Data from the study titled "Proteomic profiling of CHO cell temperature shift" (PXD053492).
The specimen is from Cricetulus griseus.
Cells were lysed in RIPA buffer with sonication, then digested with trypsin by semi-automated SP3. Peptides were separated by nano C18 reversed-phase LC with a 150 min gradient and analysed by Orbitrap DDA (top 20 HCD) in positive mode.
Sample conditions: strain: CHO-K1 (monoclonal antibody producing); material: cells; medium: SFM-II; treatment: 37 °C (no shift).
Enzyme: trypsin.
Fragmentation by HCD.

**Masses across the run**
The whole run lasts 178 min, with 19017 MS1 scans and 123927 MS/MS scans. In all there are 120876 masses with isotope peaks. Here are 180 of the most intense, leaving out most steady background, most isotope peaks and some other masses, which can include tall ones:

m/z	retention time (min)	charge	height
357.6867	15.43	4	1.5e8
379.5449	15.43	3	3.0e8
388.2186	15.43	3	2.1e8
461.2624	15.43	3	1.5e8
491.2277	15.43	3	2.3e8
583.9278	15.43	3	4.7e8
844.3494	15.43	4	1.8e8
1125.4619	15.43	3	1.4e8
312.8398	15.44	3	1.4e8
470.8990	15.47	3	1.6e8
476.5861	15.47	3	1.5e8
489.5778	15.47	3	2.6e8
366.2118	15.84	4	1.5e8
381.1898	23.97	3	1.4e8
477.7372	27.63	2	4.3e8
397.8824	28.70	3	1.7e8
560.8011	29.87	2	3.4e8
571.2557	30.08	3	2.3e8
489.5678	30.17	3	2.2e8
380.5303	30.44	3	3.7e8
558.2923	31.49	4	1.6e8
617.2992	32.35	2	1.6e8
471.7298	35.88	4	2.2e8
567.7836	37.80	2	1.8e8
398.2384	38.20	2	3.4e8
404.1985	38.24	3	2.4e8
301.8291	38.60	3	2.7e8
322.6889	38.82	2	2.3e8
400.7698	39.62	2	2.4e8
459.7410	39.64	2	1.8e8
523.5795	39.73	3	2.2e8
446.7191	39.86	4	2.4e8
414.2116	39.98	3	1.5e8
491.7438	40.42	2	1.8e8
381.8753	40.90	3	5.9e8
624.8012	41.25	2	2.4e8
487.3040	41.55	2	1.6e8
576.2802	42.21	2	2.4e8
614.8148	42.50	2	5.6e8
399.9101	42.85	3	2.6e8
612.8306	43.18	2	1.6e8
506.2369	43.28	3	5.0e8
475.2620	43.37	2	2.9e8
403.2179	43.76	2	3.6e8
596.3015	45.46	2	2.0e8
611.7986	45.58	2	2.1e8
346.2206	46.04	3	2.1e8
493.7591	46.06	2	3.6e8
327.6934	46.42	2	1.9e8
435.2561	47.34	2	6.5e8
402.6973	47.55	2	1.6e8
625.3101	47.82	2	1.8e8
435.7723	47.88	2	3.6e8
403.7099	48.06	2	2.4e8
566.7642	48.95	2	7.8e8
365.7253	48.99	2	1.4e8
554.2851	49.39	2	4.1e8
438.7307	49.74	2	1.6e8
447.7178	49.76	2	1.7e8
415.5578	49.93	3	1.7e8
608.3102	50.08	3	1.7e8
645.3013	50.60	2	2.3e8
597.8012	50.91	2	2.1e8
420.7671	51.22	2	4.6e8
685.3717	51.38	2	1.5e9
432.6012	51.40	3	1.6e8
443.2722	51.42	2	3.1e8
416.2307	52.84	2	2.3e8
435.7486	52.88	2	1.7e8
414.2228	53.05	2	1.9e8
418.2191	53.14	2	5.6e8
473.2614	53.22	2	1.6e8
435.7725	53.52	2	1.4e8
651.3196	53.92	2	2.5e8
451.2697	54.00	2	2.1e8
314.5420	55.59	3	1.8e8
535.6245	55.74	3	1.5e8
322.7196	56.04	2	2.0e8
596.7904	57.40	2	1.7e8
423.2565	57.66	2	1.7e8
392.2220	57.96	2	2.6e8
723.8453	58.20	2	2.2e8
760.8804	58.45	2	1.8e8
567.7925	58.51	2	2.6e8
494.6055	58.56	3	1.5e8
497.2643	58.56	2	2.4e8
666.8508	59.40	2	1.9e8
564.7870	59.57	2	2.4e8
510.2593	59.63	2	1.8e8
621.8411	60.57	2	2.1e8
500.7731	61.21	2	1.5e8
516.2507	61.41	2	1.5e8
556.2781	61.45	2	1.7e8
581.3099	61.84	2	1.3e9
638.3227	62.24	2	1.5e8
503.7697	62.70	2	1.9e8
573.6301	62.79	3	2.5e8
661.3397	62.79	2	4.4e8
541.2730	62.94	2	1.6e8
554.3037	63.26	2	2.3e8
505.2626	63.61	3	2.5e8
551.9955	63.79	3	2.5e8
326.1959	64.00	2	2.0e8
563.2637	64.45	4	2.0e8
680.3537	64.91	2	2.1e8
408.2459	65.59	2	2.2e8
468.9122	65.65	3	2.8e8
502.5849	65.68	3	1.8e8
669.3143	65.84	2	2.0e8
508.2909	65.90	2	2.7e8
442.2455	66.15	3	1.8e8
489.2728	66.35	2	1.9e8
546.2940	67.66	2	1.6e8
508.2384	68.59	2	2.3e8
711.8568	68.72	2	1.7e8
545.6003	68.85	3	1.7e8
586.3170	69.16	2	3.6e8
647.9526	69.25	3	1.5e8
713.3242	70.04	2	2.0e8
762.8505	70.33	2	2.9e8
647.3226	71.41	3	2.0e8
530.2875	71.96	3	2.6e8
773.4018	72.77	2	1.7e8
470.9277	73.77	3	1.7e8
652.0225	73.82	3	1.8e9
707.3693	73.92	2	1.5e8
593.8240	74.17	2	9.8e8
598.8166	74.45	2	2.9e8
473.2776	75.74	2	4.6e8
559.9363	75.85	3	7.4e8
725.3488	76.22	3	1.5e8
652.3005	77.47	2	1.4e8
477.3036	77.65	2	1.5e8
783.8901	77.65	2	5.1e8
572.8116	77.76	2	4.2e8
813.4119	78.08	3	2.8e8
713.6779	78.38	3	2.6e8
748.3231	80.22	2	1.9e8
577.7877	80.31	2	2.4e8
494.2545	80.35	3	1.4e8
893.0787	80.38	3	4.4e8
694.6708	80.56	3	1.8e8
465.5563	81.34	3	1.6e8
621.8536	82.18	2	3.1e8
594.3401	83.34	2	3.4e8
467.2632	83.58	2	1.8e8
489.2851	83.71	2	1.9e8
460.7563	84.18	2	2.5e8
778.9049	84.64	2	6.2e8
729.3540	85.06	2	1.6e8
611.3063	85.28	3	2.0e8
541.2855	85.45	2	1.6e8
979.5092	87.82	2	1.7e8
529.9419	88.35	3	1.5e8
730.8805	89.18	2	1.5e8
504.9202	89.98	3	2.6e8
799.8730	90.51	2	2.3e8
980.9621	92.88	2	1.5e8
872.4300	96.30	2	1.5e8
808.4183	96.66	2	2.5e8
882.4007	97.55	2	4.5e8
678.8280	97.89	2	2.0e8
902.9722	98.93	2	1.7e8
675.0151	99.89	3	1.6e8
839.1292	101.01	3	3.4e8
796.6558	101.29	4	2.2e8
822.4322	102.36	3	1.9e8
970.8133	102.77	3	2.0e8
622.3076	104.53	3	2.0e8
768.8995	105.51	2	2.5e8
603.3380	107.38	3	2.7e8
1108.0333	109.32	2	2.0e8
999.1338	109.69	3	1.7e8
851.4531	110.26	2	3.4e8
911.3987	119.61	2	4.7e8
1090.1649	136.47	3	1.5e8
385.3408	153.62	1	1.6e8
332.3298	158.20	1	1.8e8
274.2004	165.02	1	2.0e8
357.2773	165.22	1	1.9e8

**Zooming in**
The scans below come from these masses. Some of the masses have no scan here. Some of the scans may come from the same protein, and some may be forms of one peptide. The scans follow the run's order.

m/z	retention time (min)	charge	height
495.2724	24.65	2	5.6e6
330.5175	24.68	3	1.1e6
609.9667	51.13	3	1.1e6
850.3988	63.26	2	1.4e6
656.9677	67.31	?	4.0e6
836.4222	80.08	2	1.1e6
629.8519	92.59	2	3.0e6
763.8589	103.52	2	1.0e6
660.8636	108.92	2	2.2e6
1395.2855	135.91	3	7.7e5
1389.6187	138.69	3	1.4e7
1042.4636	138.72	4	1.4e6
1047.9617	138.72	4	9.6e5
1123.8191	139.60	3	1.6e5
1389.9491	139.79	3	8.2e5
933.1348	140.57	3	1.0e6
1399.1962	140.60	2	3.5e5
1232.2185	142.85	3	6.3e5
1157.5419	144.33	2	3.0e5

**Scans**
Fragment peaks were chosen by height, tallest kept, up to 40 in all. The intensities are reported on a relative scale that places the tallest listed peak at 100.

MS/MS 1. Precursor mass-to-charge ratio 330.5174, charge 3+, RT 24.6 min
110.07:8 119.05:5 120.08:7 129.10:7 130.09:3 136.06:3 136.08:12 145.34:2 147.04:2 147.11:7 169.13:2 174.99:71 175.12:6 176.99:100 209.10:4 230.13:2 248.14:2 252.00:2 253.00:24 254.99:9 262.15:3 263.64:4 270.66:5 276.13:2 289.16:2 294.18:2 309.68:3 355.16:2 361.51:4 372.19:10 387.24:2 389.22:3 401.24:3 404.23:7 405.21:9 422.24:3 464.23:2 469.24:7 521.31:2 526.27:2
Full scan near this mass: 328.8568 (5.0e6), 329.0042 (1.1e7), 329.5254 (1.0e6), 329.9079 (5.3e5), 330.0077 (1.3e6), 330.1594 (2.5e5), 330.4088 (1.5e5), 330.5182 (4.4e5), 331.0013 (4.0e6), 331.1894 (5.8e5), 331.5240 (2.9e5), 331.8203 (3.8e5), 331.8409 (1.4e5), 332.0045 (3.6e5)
Interpreted peaks: y1 +K (147.11); y2 +F (294.18); y3 +Q (422.24); y4 +V (521.31); y5^2 +P (309.68); b3 +KEN (372.19); b4 +P (469.24); y1-H2O (129.10); y1-NH3 (130.09); y3-H2O (404.23); y3-NH3 (405.21); b3-NH3 (355.16); imm(F) (120.08)
Match: KENPVQFK
Confidence: near certain, 99%
Source protein: Ezrin (A0A8C2MVS7)

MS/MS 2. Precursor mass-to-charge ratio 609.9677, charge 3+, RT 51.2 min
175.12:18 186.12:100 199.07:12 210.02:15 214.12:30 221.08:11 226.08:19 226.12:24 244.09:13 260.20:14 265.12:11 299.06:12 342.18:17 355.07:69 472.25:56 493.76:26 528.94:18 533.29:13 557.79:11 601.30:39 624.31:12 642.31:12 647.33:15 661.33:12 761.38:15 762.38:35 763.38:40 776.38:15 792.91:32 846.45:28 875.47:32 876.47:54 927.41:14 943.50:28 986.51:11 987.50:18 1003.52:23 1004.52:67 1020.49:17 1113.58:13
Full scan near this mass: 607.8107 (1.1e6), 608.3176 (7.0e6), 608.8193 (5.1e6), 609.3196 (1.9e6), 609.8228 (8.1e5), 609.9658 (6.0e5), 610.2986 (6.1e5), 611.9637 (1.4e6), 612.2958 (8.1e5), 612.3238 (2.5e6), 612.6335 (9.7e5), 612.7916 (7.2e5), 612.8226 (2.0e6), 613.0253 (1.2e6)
Interpreted peaks: y8 (846.45); y9 +P (943.50); y9^2 (472.25); y15^2 (792.91); y15^3 (528.94); b2 +EN (244.09); y11-H2O (1113.58); b2-H2O (226.08)
Match: ENPQLDTSPPC[+57.0215]LGGSKK
Confidence: toss-up, 60%
Source protein: BolA-like protein 1 (Bola1, A0A9J7H901), if the peptide is right

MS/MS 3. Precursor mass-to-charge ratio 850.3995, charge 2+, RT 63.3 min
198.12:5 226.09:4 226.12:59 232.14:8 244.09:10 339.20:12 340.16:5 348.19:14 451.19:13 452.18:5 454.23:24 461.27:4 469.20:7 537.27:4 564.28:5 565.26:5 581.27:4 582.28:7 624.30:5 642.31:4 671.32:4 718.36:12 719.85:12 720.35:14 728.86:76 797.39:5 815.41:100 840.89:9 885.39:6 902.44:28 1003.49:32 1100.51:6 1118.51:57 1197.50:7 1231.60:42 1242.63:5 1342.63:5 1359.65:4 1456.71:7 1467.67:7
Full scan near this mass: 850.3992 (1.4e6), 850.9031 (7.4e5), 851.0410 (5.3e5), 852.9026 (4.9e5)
Interpreted peaks: y4 (348.19); y5 +L (461.27); y7 +PC[+57.0215] (718.36); y8 +P (815.41); y9 +S (902.44); y10 +T (1003.49); y11 +D (1118.51); y12 +L (1231.60); y13 +Q (1359.65); y14 +P (1456.71); y14^2 (728.86); b2 +EN (244.09); b4 +PQ (469.20); b5 +L (582.28); b8 +DTS (885.39); y8-H2O (797.39); y11-H2O (1100.51); y13-NH3 (1342.63); y13-H2O^2 (671.32); y14-H2O^2 (719.85); y14-NH3^2 (720.35); b4-H2O (451.19); b4-NH3 (452.18); b5-H2O (564.28); b5-NH3 (565.26); PQ-CO internal (198.12); PQ internal (226.12); PQL internal (339.20); NPQ internal (340.16); PQLD internal (454.23); PQLDTS internal (642.31)
Match: ENPQLDTSPPC[+57.0215]LGGSK
Confidence: near certain, 99%
Source protein: BolA-like protein 1 (Bola1, A0A9J7H901)

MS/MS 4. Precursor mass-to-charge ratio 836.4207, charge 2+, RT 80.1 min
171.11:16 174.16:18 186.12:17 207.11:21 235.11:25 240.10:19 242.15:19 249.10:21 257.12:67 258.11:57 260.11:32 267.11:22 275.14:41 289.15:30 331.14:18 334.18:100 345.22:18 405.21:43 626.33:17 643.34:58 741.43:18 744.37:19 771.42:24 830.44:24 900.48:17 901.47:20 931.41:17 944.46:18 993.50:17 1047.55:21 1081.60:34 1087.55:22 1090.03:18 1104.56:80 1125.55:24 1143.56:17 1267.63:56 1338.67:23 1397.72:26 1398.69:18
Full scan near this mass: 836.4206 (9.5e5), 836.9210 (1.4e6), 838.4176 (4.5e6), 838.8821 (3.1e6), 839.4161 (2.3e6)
Interpreted peaks: y2 +QQ (275.14); y6 (643.34); y8 +EK (900.48); y9 +F (1047.55); y10 +G (1104.56); y11 +Y (1267.63); y12 +A (1338.67); b2 +GI (171.11); b3 +Y (334.18); b4 +A (405.21); b13 (1397.72); y2-H2O (257.12); y2-NH3 (258.11); y10-NH3 (1087.55); YA-CO internal (207.11); YA internal (235.11); IQ internal (242.15)
Match: GIYAYGFEKPSAIQQ
Confidence: near certain, 99%
Source protein: RNA helicase (LOC100769812, A0A8C2LSK1)

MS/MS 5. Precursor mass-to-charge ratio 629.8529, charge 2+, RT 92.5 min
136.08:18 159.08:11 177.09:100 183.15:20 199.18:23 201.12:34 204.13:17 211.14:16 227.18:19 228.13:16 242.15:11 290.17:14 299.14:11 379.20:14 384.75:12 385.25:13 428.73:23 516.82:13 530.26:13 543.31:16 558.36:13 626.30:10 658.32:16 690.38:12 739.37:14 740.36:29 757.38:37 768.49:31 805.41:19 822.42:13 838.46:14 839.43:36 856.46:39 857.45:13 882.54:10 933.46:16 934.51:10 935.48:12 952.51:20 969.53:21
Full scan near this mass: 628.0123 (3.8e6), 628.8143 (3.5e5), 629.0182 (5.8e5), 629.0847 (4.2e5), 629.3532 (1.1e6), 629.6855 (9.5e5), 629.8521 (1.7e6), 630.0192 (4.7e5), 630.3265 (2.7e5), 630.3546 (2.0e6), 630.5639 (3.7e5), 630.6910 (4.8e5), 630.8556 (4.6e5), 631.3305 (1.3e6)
Interpreted peaks: y2 +SA (177.09); y3 +L (290.17); b2 +LN (228.13); b5 +SNT (530.26); b6 +Q (658.32); b7 +V (757.38); b8 +V (856.46); b9 +L (969.53); y2-H2O (159.08); y4-H2O (385.25); b7-H2O (739.37); b7-NH3 (740.36); b8-H2O (838.46); b8-NH3 (839.43); b9-NH3 (952.51); LL-CO internal (199.18); LS internal (201.12); LL internal (227.18)
Match: LNSNTQVVLLSA
Confidence: near certain, 99%
Source protein: RNA helicase (LOC100769812, A0A8C2LSK1)

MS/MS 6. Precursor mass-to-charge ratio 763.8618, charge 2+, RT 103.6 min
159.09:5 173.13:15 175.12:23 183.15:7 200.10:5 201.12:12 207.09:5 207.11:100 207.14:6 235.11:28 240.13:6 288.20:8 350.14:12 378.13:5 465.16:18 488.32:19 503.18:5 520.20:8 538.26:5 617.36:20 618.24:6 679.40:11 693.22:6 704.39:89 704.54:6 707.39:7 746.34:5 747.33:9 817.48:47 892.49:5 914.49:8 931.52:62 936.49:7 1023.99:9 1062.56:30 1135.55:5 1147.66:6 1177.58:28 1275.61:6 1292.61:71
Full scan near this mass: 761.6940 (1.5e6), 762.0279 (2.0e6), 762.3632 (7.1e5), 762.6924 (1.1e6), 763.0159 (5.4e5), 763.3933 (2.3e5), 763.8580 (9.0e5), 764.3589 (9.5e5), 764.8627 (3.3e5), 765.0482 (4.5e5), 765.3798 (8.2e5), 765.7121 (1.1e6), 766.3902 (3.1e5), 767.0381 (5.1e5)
Interpreted peaks: y1 +R (175.12); y2 +L (288.20); y4 +SL (488.32); y5 +E (617.36); y6 +S (704.39); y7 +L (817.48); y8 +N (931.52); y9 +M (1062.56); y10 +D (1177.58); y11 +D (1292.61); b2 +SF (235.11); b3 +D (350.14); b4 +D (465.16); y8-NH3 (914.49); b6-NH3 (693.22); a2 (207.11); LS-CO internal (173.13); LS internal (201.12); FDD internal (378.13)
Match: SFDDMNLSESLLR
Confidence: near certain, 99%
Source protein: RNA helicase (LOC100769812, A0A8C2LSK1)

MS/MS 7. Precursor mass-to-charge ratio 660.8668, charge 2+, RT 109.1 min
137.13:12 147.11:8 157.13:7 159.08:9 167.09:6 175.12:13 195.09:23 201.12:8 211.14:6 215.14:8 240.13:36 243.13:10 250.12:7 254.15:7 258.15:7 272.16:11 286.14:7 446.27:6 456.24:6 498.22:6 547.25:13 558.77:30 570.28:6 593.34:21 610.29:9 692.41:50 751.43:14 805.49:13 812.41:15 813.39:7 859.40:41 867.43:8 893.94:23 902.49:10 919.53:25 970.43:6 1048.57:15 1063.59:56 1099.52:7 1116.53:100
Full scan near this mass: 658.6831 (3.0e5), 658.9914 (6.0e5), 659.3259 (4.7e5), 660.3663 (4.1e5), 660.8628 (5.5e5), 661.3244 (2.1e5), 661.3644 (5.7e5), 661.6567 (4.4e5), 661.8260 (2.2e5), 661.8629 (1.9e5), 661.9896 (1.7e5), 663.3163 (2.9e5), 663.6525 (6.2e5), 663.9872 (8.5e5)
Interpreted peaks: nothing assigned
Match: unknown

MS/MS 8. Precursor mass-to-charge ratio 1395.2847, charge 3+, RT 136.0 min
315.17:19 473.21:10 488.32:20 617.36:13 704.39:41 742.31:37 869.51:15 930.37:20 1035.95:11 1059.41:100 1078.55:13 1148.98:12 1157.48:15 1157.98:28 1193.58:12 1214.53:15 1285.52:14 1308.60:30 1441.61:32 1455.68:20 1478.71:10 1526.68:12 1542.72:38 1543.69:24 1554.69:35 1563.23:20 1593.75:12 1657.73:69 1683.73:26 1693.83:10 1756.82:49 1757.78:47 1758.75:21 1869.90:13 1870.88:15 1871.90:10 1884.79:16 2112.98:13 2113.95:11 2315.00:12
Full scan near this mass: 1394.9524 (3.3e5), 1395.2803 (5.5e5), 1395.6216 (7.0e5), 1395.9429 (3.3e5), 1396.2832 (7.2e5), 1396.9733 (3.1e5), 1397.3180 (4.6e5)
Interpreted peaks: y4 (488.32); y5 +E (617.36); y6 +S (704.39); y9 +M[+15.9949]NL (1078.55); y10 +D (1193.58); y11 +D (1308.60); y12 +F (1455.68); y13 +S (1542.72); y14 +D (1657.73); y15 +V (1756.82); y16 +I (1869.90); y18 +NE (2112.98); b4 (473.21); b7 +GPD (742.31); b9 +GM (930.37); b10 +E (1059.41); b12 +PE (1285.52); b14 +GV (1441.61); b15 +I (1554.69); b16 +E (1683.73); b18 +SN (1884.79); b19^2 +W (1035.95); b21^2 +NE (1157.48); y13-CH4SO (1478.71); y14-CH4SO (1593.75); b21-NH3^2 (1148.98); NLS internal (315.17); b21^2+i (1157.98)
Match: SRDNGPDGMEPEGVIESNWNEIVDSFDDM[+15.9949]NLSESLLR with an M+1 precursor
Confidence: toss-up, 60%
Also possible: SRDNGPDGMEPEGVIESNWN[+0.9840]EIVDSFDDM[+15.9949]NLSESLLR (long shot, 20%)
Source protein: RNA helicase (LOC100769812, A0A8C2LSK1), if the peptide is right

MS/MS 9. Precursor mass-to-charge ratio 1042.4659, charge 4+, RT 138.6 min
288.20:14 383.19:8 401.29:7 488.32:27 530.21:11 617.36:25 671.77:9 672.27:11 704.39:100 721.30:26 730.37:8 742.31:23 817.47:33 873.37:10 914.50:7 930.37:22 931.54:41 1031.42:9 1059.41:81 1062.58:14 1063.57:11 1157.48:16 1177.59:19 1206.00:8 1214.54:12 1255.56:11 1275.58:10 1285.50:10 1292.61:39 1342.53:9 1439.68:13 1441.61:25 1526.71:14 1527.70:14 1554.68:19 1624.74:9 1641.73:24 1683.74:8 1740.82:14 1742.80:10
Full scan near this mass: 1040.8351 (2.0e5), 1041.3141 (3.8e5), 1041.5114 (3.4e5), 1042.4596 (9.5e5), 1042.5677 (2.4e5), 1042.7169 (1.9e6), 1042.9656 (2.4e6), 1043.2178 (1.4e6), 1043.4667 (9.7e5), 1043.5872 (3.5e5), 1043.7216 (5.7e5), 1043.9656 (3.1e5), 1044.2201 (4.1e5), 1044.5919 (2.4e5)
Relative to scan 6, the neutral mass is about 2640.13 Da heavier. The peaks in common include scan 6's y2, y4, y5, y6, y7, y10 and y11.
Interpreted peaks: y2 +LR (288.20); y3 +L (401.29); y4 +S (488.32); y5 +E (617.36); y6 +S (704.39); y7 +L (817.47); y10 +DMN (1177.59); y11 +D (1292.61); y12 +F (1439.68); y13 +S (1526.71); y14 +D (1641.73); y15 +V (1740.82); b7 (742.31); b9 +GM (930.37); b10 +E (1059.41); b10^2 (530.21); b12 +PE (1285.50); b13 +G (1342.53); b13^2 (671.77); b14 +V (1441.61); b14^2 (721.30); b15 +I (1554.68); b16 +E (1683.74); b21^2 (1157.48); y8-NH3 (914.50); y11-NH3 (1275.58); a10 (1031.42); PEGV internal (383.19); b13^2+i (672.27)
Match: SRDNGPDGMEPEGVIESNWNEIVDSFDDMNLSESLLR
Confidence: near certain, 99%
Source protein: RNA helicase (LOC100769812, A0A8C2LSK1)

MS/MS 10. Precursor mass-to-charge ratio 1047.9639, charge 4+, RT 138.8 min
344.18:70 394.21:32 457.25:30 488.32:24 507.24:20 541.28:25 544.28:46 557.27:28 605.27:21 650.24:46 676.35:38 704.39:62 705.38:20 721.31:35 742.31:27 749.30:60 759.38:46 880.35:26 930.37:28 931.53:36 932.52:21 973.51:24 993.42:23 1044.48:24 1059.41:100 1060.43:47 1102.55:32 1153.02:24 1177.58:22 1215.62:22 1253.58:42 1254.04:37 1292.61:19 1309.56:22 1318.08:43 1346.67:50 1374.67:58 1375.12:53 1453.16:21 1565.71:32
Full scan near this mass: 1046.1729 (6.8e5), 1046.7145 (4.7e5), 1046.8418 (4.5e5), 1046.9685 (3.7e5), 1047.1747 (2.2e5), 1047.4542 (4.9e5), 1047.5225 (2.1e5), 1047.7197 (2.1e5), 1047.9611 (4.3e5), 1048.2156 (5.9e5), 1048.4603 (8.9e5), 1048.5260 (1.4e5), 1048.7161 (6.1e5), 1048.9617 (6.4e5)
Interpreted peaks: y4 (488.32); y6 +SE (704.39); y8 +NL (931.53); y10 +DM (1177.58); y11 +D (1292.61); y19^2 (1153.02); y21^2 +SN (1253.58); y22^2 +E (1318.08); y27^2 (1565.71); b7 (742.31); b9 +GM (930.37); b10 +E (1059.41); b14^2 (721.31); y6-NH3^2 (344.18); y8-H2O^2 (457.25); y22-NH3^2 (1309.56)
Match: SRDNGPDGMEPEGVIESNWNEIVDSFDDMNLSESLLR + a sodium ion in place of a proton (+21.982 Da) (site open)
Confidence: toss-up, 40%
Source protein: RNA helicase (LOC100769812, A0A8C2LSK1), if the peptide is right

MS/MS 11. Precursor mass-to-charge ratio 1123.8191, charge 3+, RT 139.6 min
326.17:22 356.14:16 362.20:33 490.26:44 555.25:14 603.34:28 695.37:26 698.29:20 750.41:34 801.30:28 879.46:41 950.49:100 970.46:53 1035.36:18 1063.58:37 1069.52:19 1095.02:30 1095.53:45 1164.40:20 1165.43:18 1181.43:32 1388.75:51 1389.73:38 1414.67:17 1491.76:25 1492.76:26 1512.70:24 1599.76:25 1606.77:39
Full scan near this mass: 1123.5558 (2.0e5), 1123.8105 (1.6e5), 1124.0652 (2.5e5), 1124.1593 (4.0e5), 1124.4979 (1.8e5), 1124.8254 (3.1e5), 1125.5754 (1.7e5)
Interpreted peaks: y3 +SQK (362.20); y4 +Q (490.26); y5 +L (603.34); y6 +F (750.41); y7 +E (879.46); y8 +A (950.49); y9 +I (1063.58); y12 +PDL (1388.75); y13 +C (1491.76); y14 +D (1606.77); y19^2 (1095.02); b10 (1181.43); b9-NH3 (1035.36); b10-NH3 (1164.40); PDL internal (326.17); EPE internal (356.14); y19^2+i (1095.53); y13+i (1492.76)
Match: GFSDEDNTWEPEENLDCPDLIAEFLQSQK
Confidence: very likely, 90%
Source protein: Chromobox protein-like 1 (I79_005678, G3H5T7)

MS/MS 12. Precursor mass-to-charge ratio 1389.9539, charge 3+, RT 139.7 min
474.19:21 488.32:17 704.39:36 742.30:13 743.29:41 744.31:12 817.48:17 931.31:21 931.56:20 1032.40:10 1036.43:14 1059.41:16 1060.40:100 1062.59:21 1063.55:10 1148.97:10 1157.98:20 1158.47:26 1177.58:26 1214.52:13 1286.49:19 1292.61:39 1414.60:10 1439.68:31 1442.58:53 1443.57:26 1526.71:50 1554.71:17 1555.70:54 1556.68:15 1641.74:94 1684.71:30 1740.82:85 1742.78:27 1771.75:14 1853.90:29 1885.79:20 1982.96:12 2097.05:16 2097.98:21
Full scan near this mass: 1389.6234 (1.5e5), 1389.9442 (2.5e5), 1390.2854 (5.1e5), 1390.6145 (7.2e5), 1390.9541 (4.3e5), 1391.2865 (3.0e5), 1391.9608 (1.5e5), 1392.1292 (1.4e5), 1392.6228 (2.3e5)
Against scan 9, this peptide measures about 1.01 Da heavier. Shared peaks include scan 9's y6, y7, y10, y11, y12, y13, y14 and y15. Moved by the same mass, divided by the ion's charge: scan 9's b10 to 1060.40, b12 to 1286.49, b21^2 to 1157.98.
Interpreted peaks: y4 (488.32); y6 +SE (704.39); y7 +L (817.48); y10 +DMN (1177.58); y11 +D (1292.61); y12 +F (1439.68); y13 +S (1526.71); y14 +D (1641.74); y15 +V (1740.82); y16 +I (1853.90); y17 +E (1982.96); y27^2 (1554.71); b4 (474.19); b7 +GPD (743.29); b10 +GME (1060.40); b12 +PE (1286.49); b14 +GV (1442.58); b16 +IE (1684.71); b17 +S (1771.75); b18 +N (1885.79); b19^2 +W (1036.43); b21^2 +NE (1157.98); b22^2 +I (1214.52); b21-H2O^2 (1148.97); a10 (1032.40)
Match: SRDN[+0.9840]GPDGMEPEGVIESNWNEIVDSFDDMNLSESLLR
Confidence: very likely, 95%
Source protein: RNA helicase (LOC100769812, A0A8C2LSK1)

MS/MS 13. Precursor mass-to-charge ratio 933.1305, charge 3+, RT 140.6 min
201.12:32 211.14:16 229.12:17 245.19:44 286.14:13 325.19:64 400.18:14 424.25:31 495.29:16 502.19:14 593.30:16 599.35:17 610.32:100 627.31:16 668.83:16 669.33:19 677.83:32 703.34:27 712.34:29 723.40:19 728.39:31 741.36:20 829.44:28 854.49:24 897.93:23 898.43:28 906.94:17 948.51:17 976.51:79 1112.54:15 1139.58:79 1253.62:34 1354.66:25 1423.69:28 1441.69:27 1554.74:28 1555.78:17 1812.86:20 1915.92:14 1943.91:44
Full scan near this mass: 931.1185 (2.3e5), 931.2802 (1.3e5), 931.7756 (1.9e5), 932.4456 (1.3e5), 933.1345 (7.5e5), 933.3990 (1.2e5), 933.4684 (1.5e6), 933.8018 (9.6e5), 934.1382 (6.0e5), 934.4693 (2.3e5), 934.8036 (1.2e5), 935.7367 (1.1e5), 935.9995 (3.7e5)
Interpreted peaks: y2 +LI (245.19); y8 (854.49); b5 (599.35); b6 +E (728.39); b7 +T (829.44); b8 +F (976.51); b9 +Y (1139.58); b10 +N (1253.62); b10^2 (627.31); b11 +T (1354.66); b11^2 (677.83); b12 +S (1441.69); b15 +IEE (1812.86); b15^2 (906.94); b16 +M (1943.91); b11-H2O^2 (668.83); b11-NH3^2 (669.33); b12-H2O (1423.69); b12-H2O^2 (712.34); b15-H2O^2 (897.93); b15-NH3^2 (898.43); a8 (948.51); SI internal (201.12); PL internal (211.14); DI internal (229.12); VAD internal (286.14); PLN internal (325.19); NVAD internal (400.18); PLNV internal (424.25); PLNVA internal (495.29); PLNVAD internal (610.32)
Match: TLRDIETFYNTSIEEMPLNVADLI
Confidence: very likely, 90%
Source protein: RNA helicase (LOC100769812, A0A8C2LSK1)

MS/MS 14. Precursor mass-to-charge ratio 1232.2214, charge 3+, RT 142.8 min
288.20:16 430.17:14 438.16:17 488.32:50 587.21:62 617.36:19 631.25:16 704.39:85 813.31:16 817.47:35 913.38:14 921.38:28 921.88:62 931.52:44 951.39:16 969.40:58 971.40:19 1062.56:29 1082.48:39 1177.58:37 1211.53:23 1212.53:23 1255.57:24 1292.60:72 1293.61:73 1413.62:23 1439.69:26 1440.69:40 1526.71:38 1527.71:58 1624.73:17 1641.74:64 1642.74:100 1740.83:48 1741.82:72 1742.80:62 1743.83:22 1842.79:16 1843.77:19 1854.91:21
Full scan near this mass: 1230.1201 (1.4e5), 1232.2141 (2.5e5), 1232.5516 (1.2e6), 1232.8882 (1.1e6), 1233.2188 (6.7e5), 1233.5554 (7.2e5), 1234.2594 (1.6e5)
Relative to scan 9, the neutral mass is about 472.19 Da lighter. The peaks in common include that scan's y6, y7, y10, y11, y12, y13, y14 and y15. Moved by the same mass: that scan's b10 to 587.21 (b6 here), b12 to 813.31 (b8 here), b14 to 969.40 (b10 here), b15 to 1082.48 (b11 here), b16 to 1211.53 (b12 here).
Interpreted peaks: y2 +LR (288.20); y4 +SL (488.32); y5 +E (617.36); y6 +S (704.39); y7 +L (817.47); y8 +N (931.52); y9 +M (1062.56); y10 +D (1177.58); y11 +D (1292.60); y12 +F (1439.69); y13 +S (1526.71); y14 +D (1641.74); y15 +V (1740.83); b6 (587.21); b8 +PE (813.31); b10 +GV (969.40); b11 +I (1082.48); b12 +E (1211.53); y14-NH3 (1624.73); b10-H2O (951.39); WNE internal (430.17); b12+i (1212.53); y11+i (1293.61); y12+i (1440.69); y13+i (1527.71); y14+i (1642.74)
Match: GPDGMEPEGVIESNWNEIVDSFDDMNLSESLLR
Confidence: near certain, 99%
Source protein: RNA helicase (LOC100769812, A0A8C2LSK1)

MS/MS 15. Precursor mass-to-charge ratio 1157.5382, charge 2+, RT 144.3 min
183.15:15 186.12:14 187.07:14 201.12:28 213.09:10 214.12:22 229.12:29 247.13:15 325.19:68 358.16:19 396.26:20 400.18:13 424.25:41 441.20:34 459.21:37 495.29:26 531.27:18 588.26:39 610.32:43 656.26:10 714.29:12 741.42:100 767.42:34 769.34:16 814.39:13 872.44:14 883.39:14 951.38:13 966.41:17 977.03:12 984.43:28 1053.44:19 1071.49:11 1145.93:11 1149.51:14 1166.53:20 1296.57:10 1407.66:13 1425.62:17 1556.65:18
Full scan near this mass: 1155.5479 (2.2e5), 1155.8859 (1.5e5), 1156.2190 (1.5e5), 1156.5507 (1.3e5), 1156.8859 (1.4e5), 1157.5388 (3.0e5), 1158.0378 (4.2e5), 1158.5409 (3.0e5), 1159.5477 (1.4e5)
Interpreted peaks: y2 +DL (247.13); y5 +NVA (531.27); y7 +PL (741.42); y8 +M (872.44); b2 +DI (229.12); b3 +E (358.16); b4 +T (459.21); b6 +FY (769.34); b7 +N (883.39); b8 +T (984.43); b4-H2O (441.20); b5-H2O (588.26); b8-H2O (966.41); b9-H2O (1053.44); b10-H2O (1166.53); b11-NH3 (1296.57); b12-NH3 (1425.62); b13-NH3 (1556.65); a2 (201.12); NV-CO internal (186.12); AD internal (187.07); NV internal (214.12); PLN internal (325.19); NVAD internal (400.18); PLNV internal (424.25); PLNVA internal (495.29); PLNVAD internal (610.32)
Match: DIETFYNTSIEEMPLNVADL
Confidence: near certain, 99%
Source protein: RNA helicase (LOC100769812, A0A8C2LSK1)

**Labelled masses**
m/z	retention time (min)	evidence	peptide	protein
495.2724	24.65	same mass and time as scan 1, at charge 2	KENPVQFK	Ezrin (A0A8C2MVS7)
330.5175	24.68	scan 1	KENPVQFK	Ezrin (A0A8C2MVS7)
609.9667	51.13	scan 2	ENPQLDTSPPC[+57.0215]LGGSKK (uncertain)	Bola1, if the peptide is right
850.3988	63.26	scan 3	ENPQLDTSPPC[+57.0215]LGGSK	Bola1
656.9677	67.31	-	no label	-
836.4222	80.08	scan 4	GIYAYGFEKPSAIQQ	RNA helicase (A0A8C2LSK1)
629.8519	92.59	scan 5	LNSNTQVVLLSA	RNA helicase (A0A8C2LSK1)
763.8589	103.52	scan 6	SFDDMNLSESLLR	RNA helicase (A0A8C2LSK1)
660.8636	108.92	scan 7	no label	-
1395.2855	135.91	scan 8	SRDNGPDGMEPEGVIESNWNEIVDSFDDM[+15.9949]NLSESLLR with an M+1 precursor (uncertain)	RNA helicase (A0A8C2LSK1), if the peptide is right
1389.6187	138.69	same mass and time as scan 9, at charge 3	SRDNGPDGMEPEGVIESNWNEIVDSFDDMNLSESLLR	RNA helicase (A0A8C2LSK1)
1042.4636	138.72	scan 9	SRDNGPDGMEPEGVIESNWNEIVDSFDDMNLSESLLR	RNA helicase (A0A8C2LSK1)
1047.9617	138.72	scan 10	SRDNGPDGMEPEGVIESNWNEIVDSFDDMNLSESLLR + a sodium ion in place of a proton (+21.982 Da) (site open) (only a guess)	RNA helicase (A0A8C2LSK1), if the peptide is right
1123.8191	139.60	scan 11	GFSDEDNTWEPEENLDCPDLIAEFLQSQK	Chromobox protein-like 1 (G3H5T7)
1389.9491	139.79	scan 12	SRDN[+0.9840]GPDGMEPEGVIESNWNEIVDSFDDMNLSESLLR	RNA helicase (A0A8C2LSK1)
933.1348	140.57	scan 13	TLRDIETFYNTSIEEMPLNVADLI	RNA helicase (A0A8C2LSK1)
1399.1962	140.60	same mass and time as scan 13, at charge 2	TLRDIETFYNTSIEEMPLNVADLI	RNA helicase (A0A8C2LSK1)
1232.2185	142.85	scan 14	GPDGMEPEGVIESNWNEIVDSFDDMNLSESLLR	RNA helicase (A0A8C2LSK1)
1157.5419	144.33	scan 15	DIETFYNTSIEEMPLNVADL	RNA helicase (A0A8C2LSK1)

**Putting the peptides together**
- Scans 4, 5, 6, 9, 12, 13, 14 and 15: 7 peptides of RNA helicase (LOC100769812, A0A8C2LSK1). These scans cover residues 9-60, 203-214 and 383-406 of its 406 residues. Scans 8 and 10 may belong here too.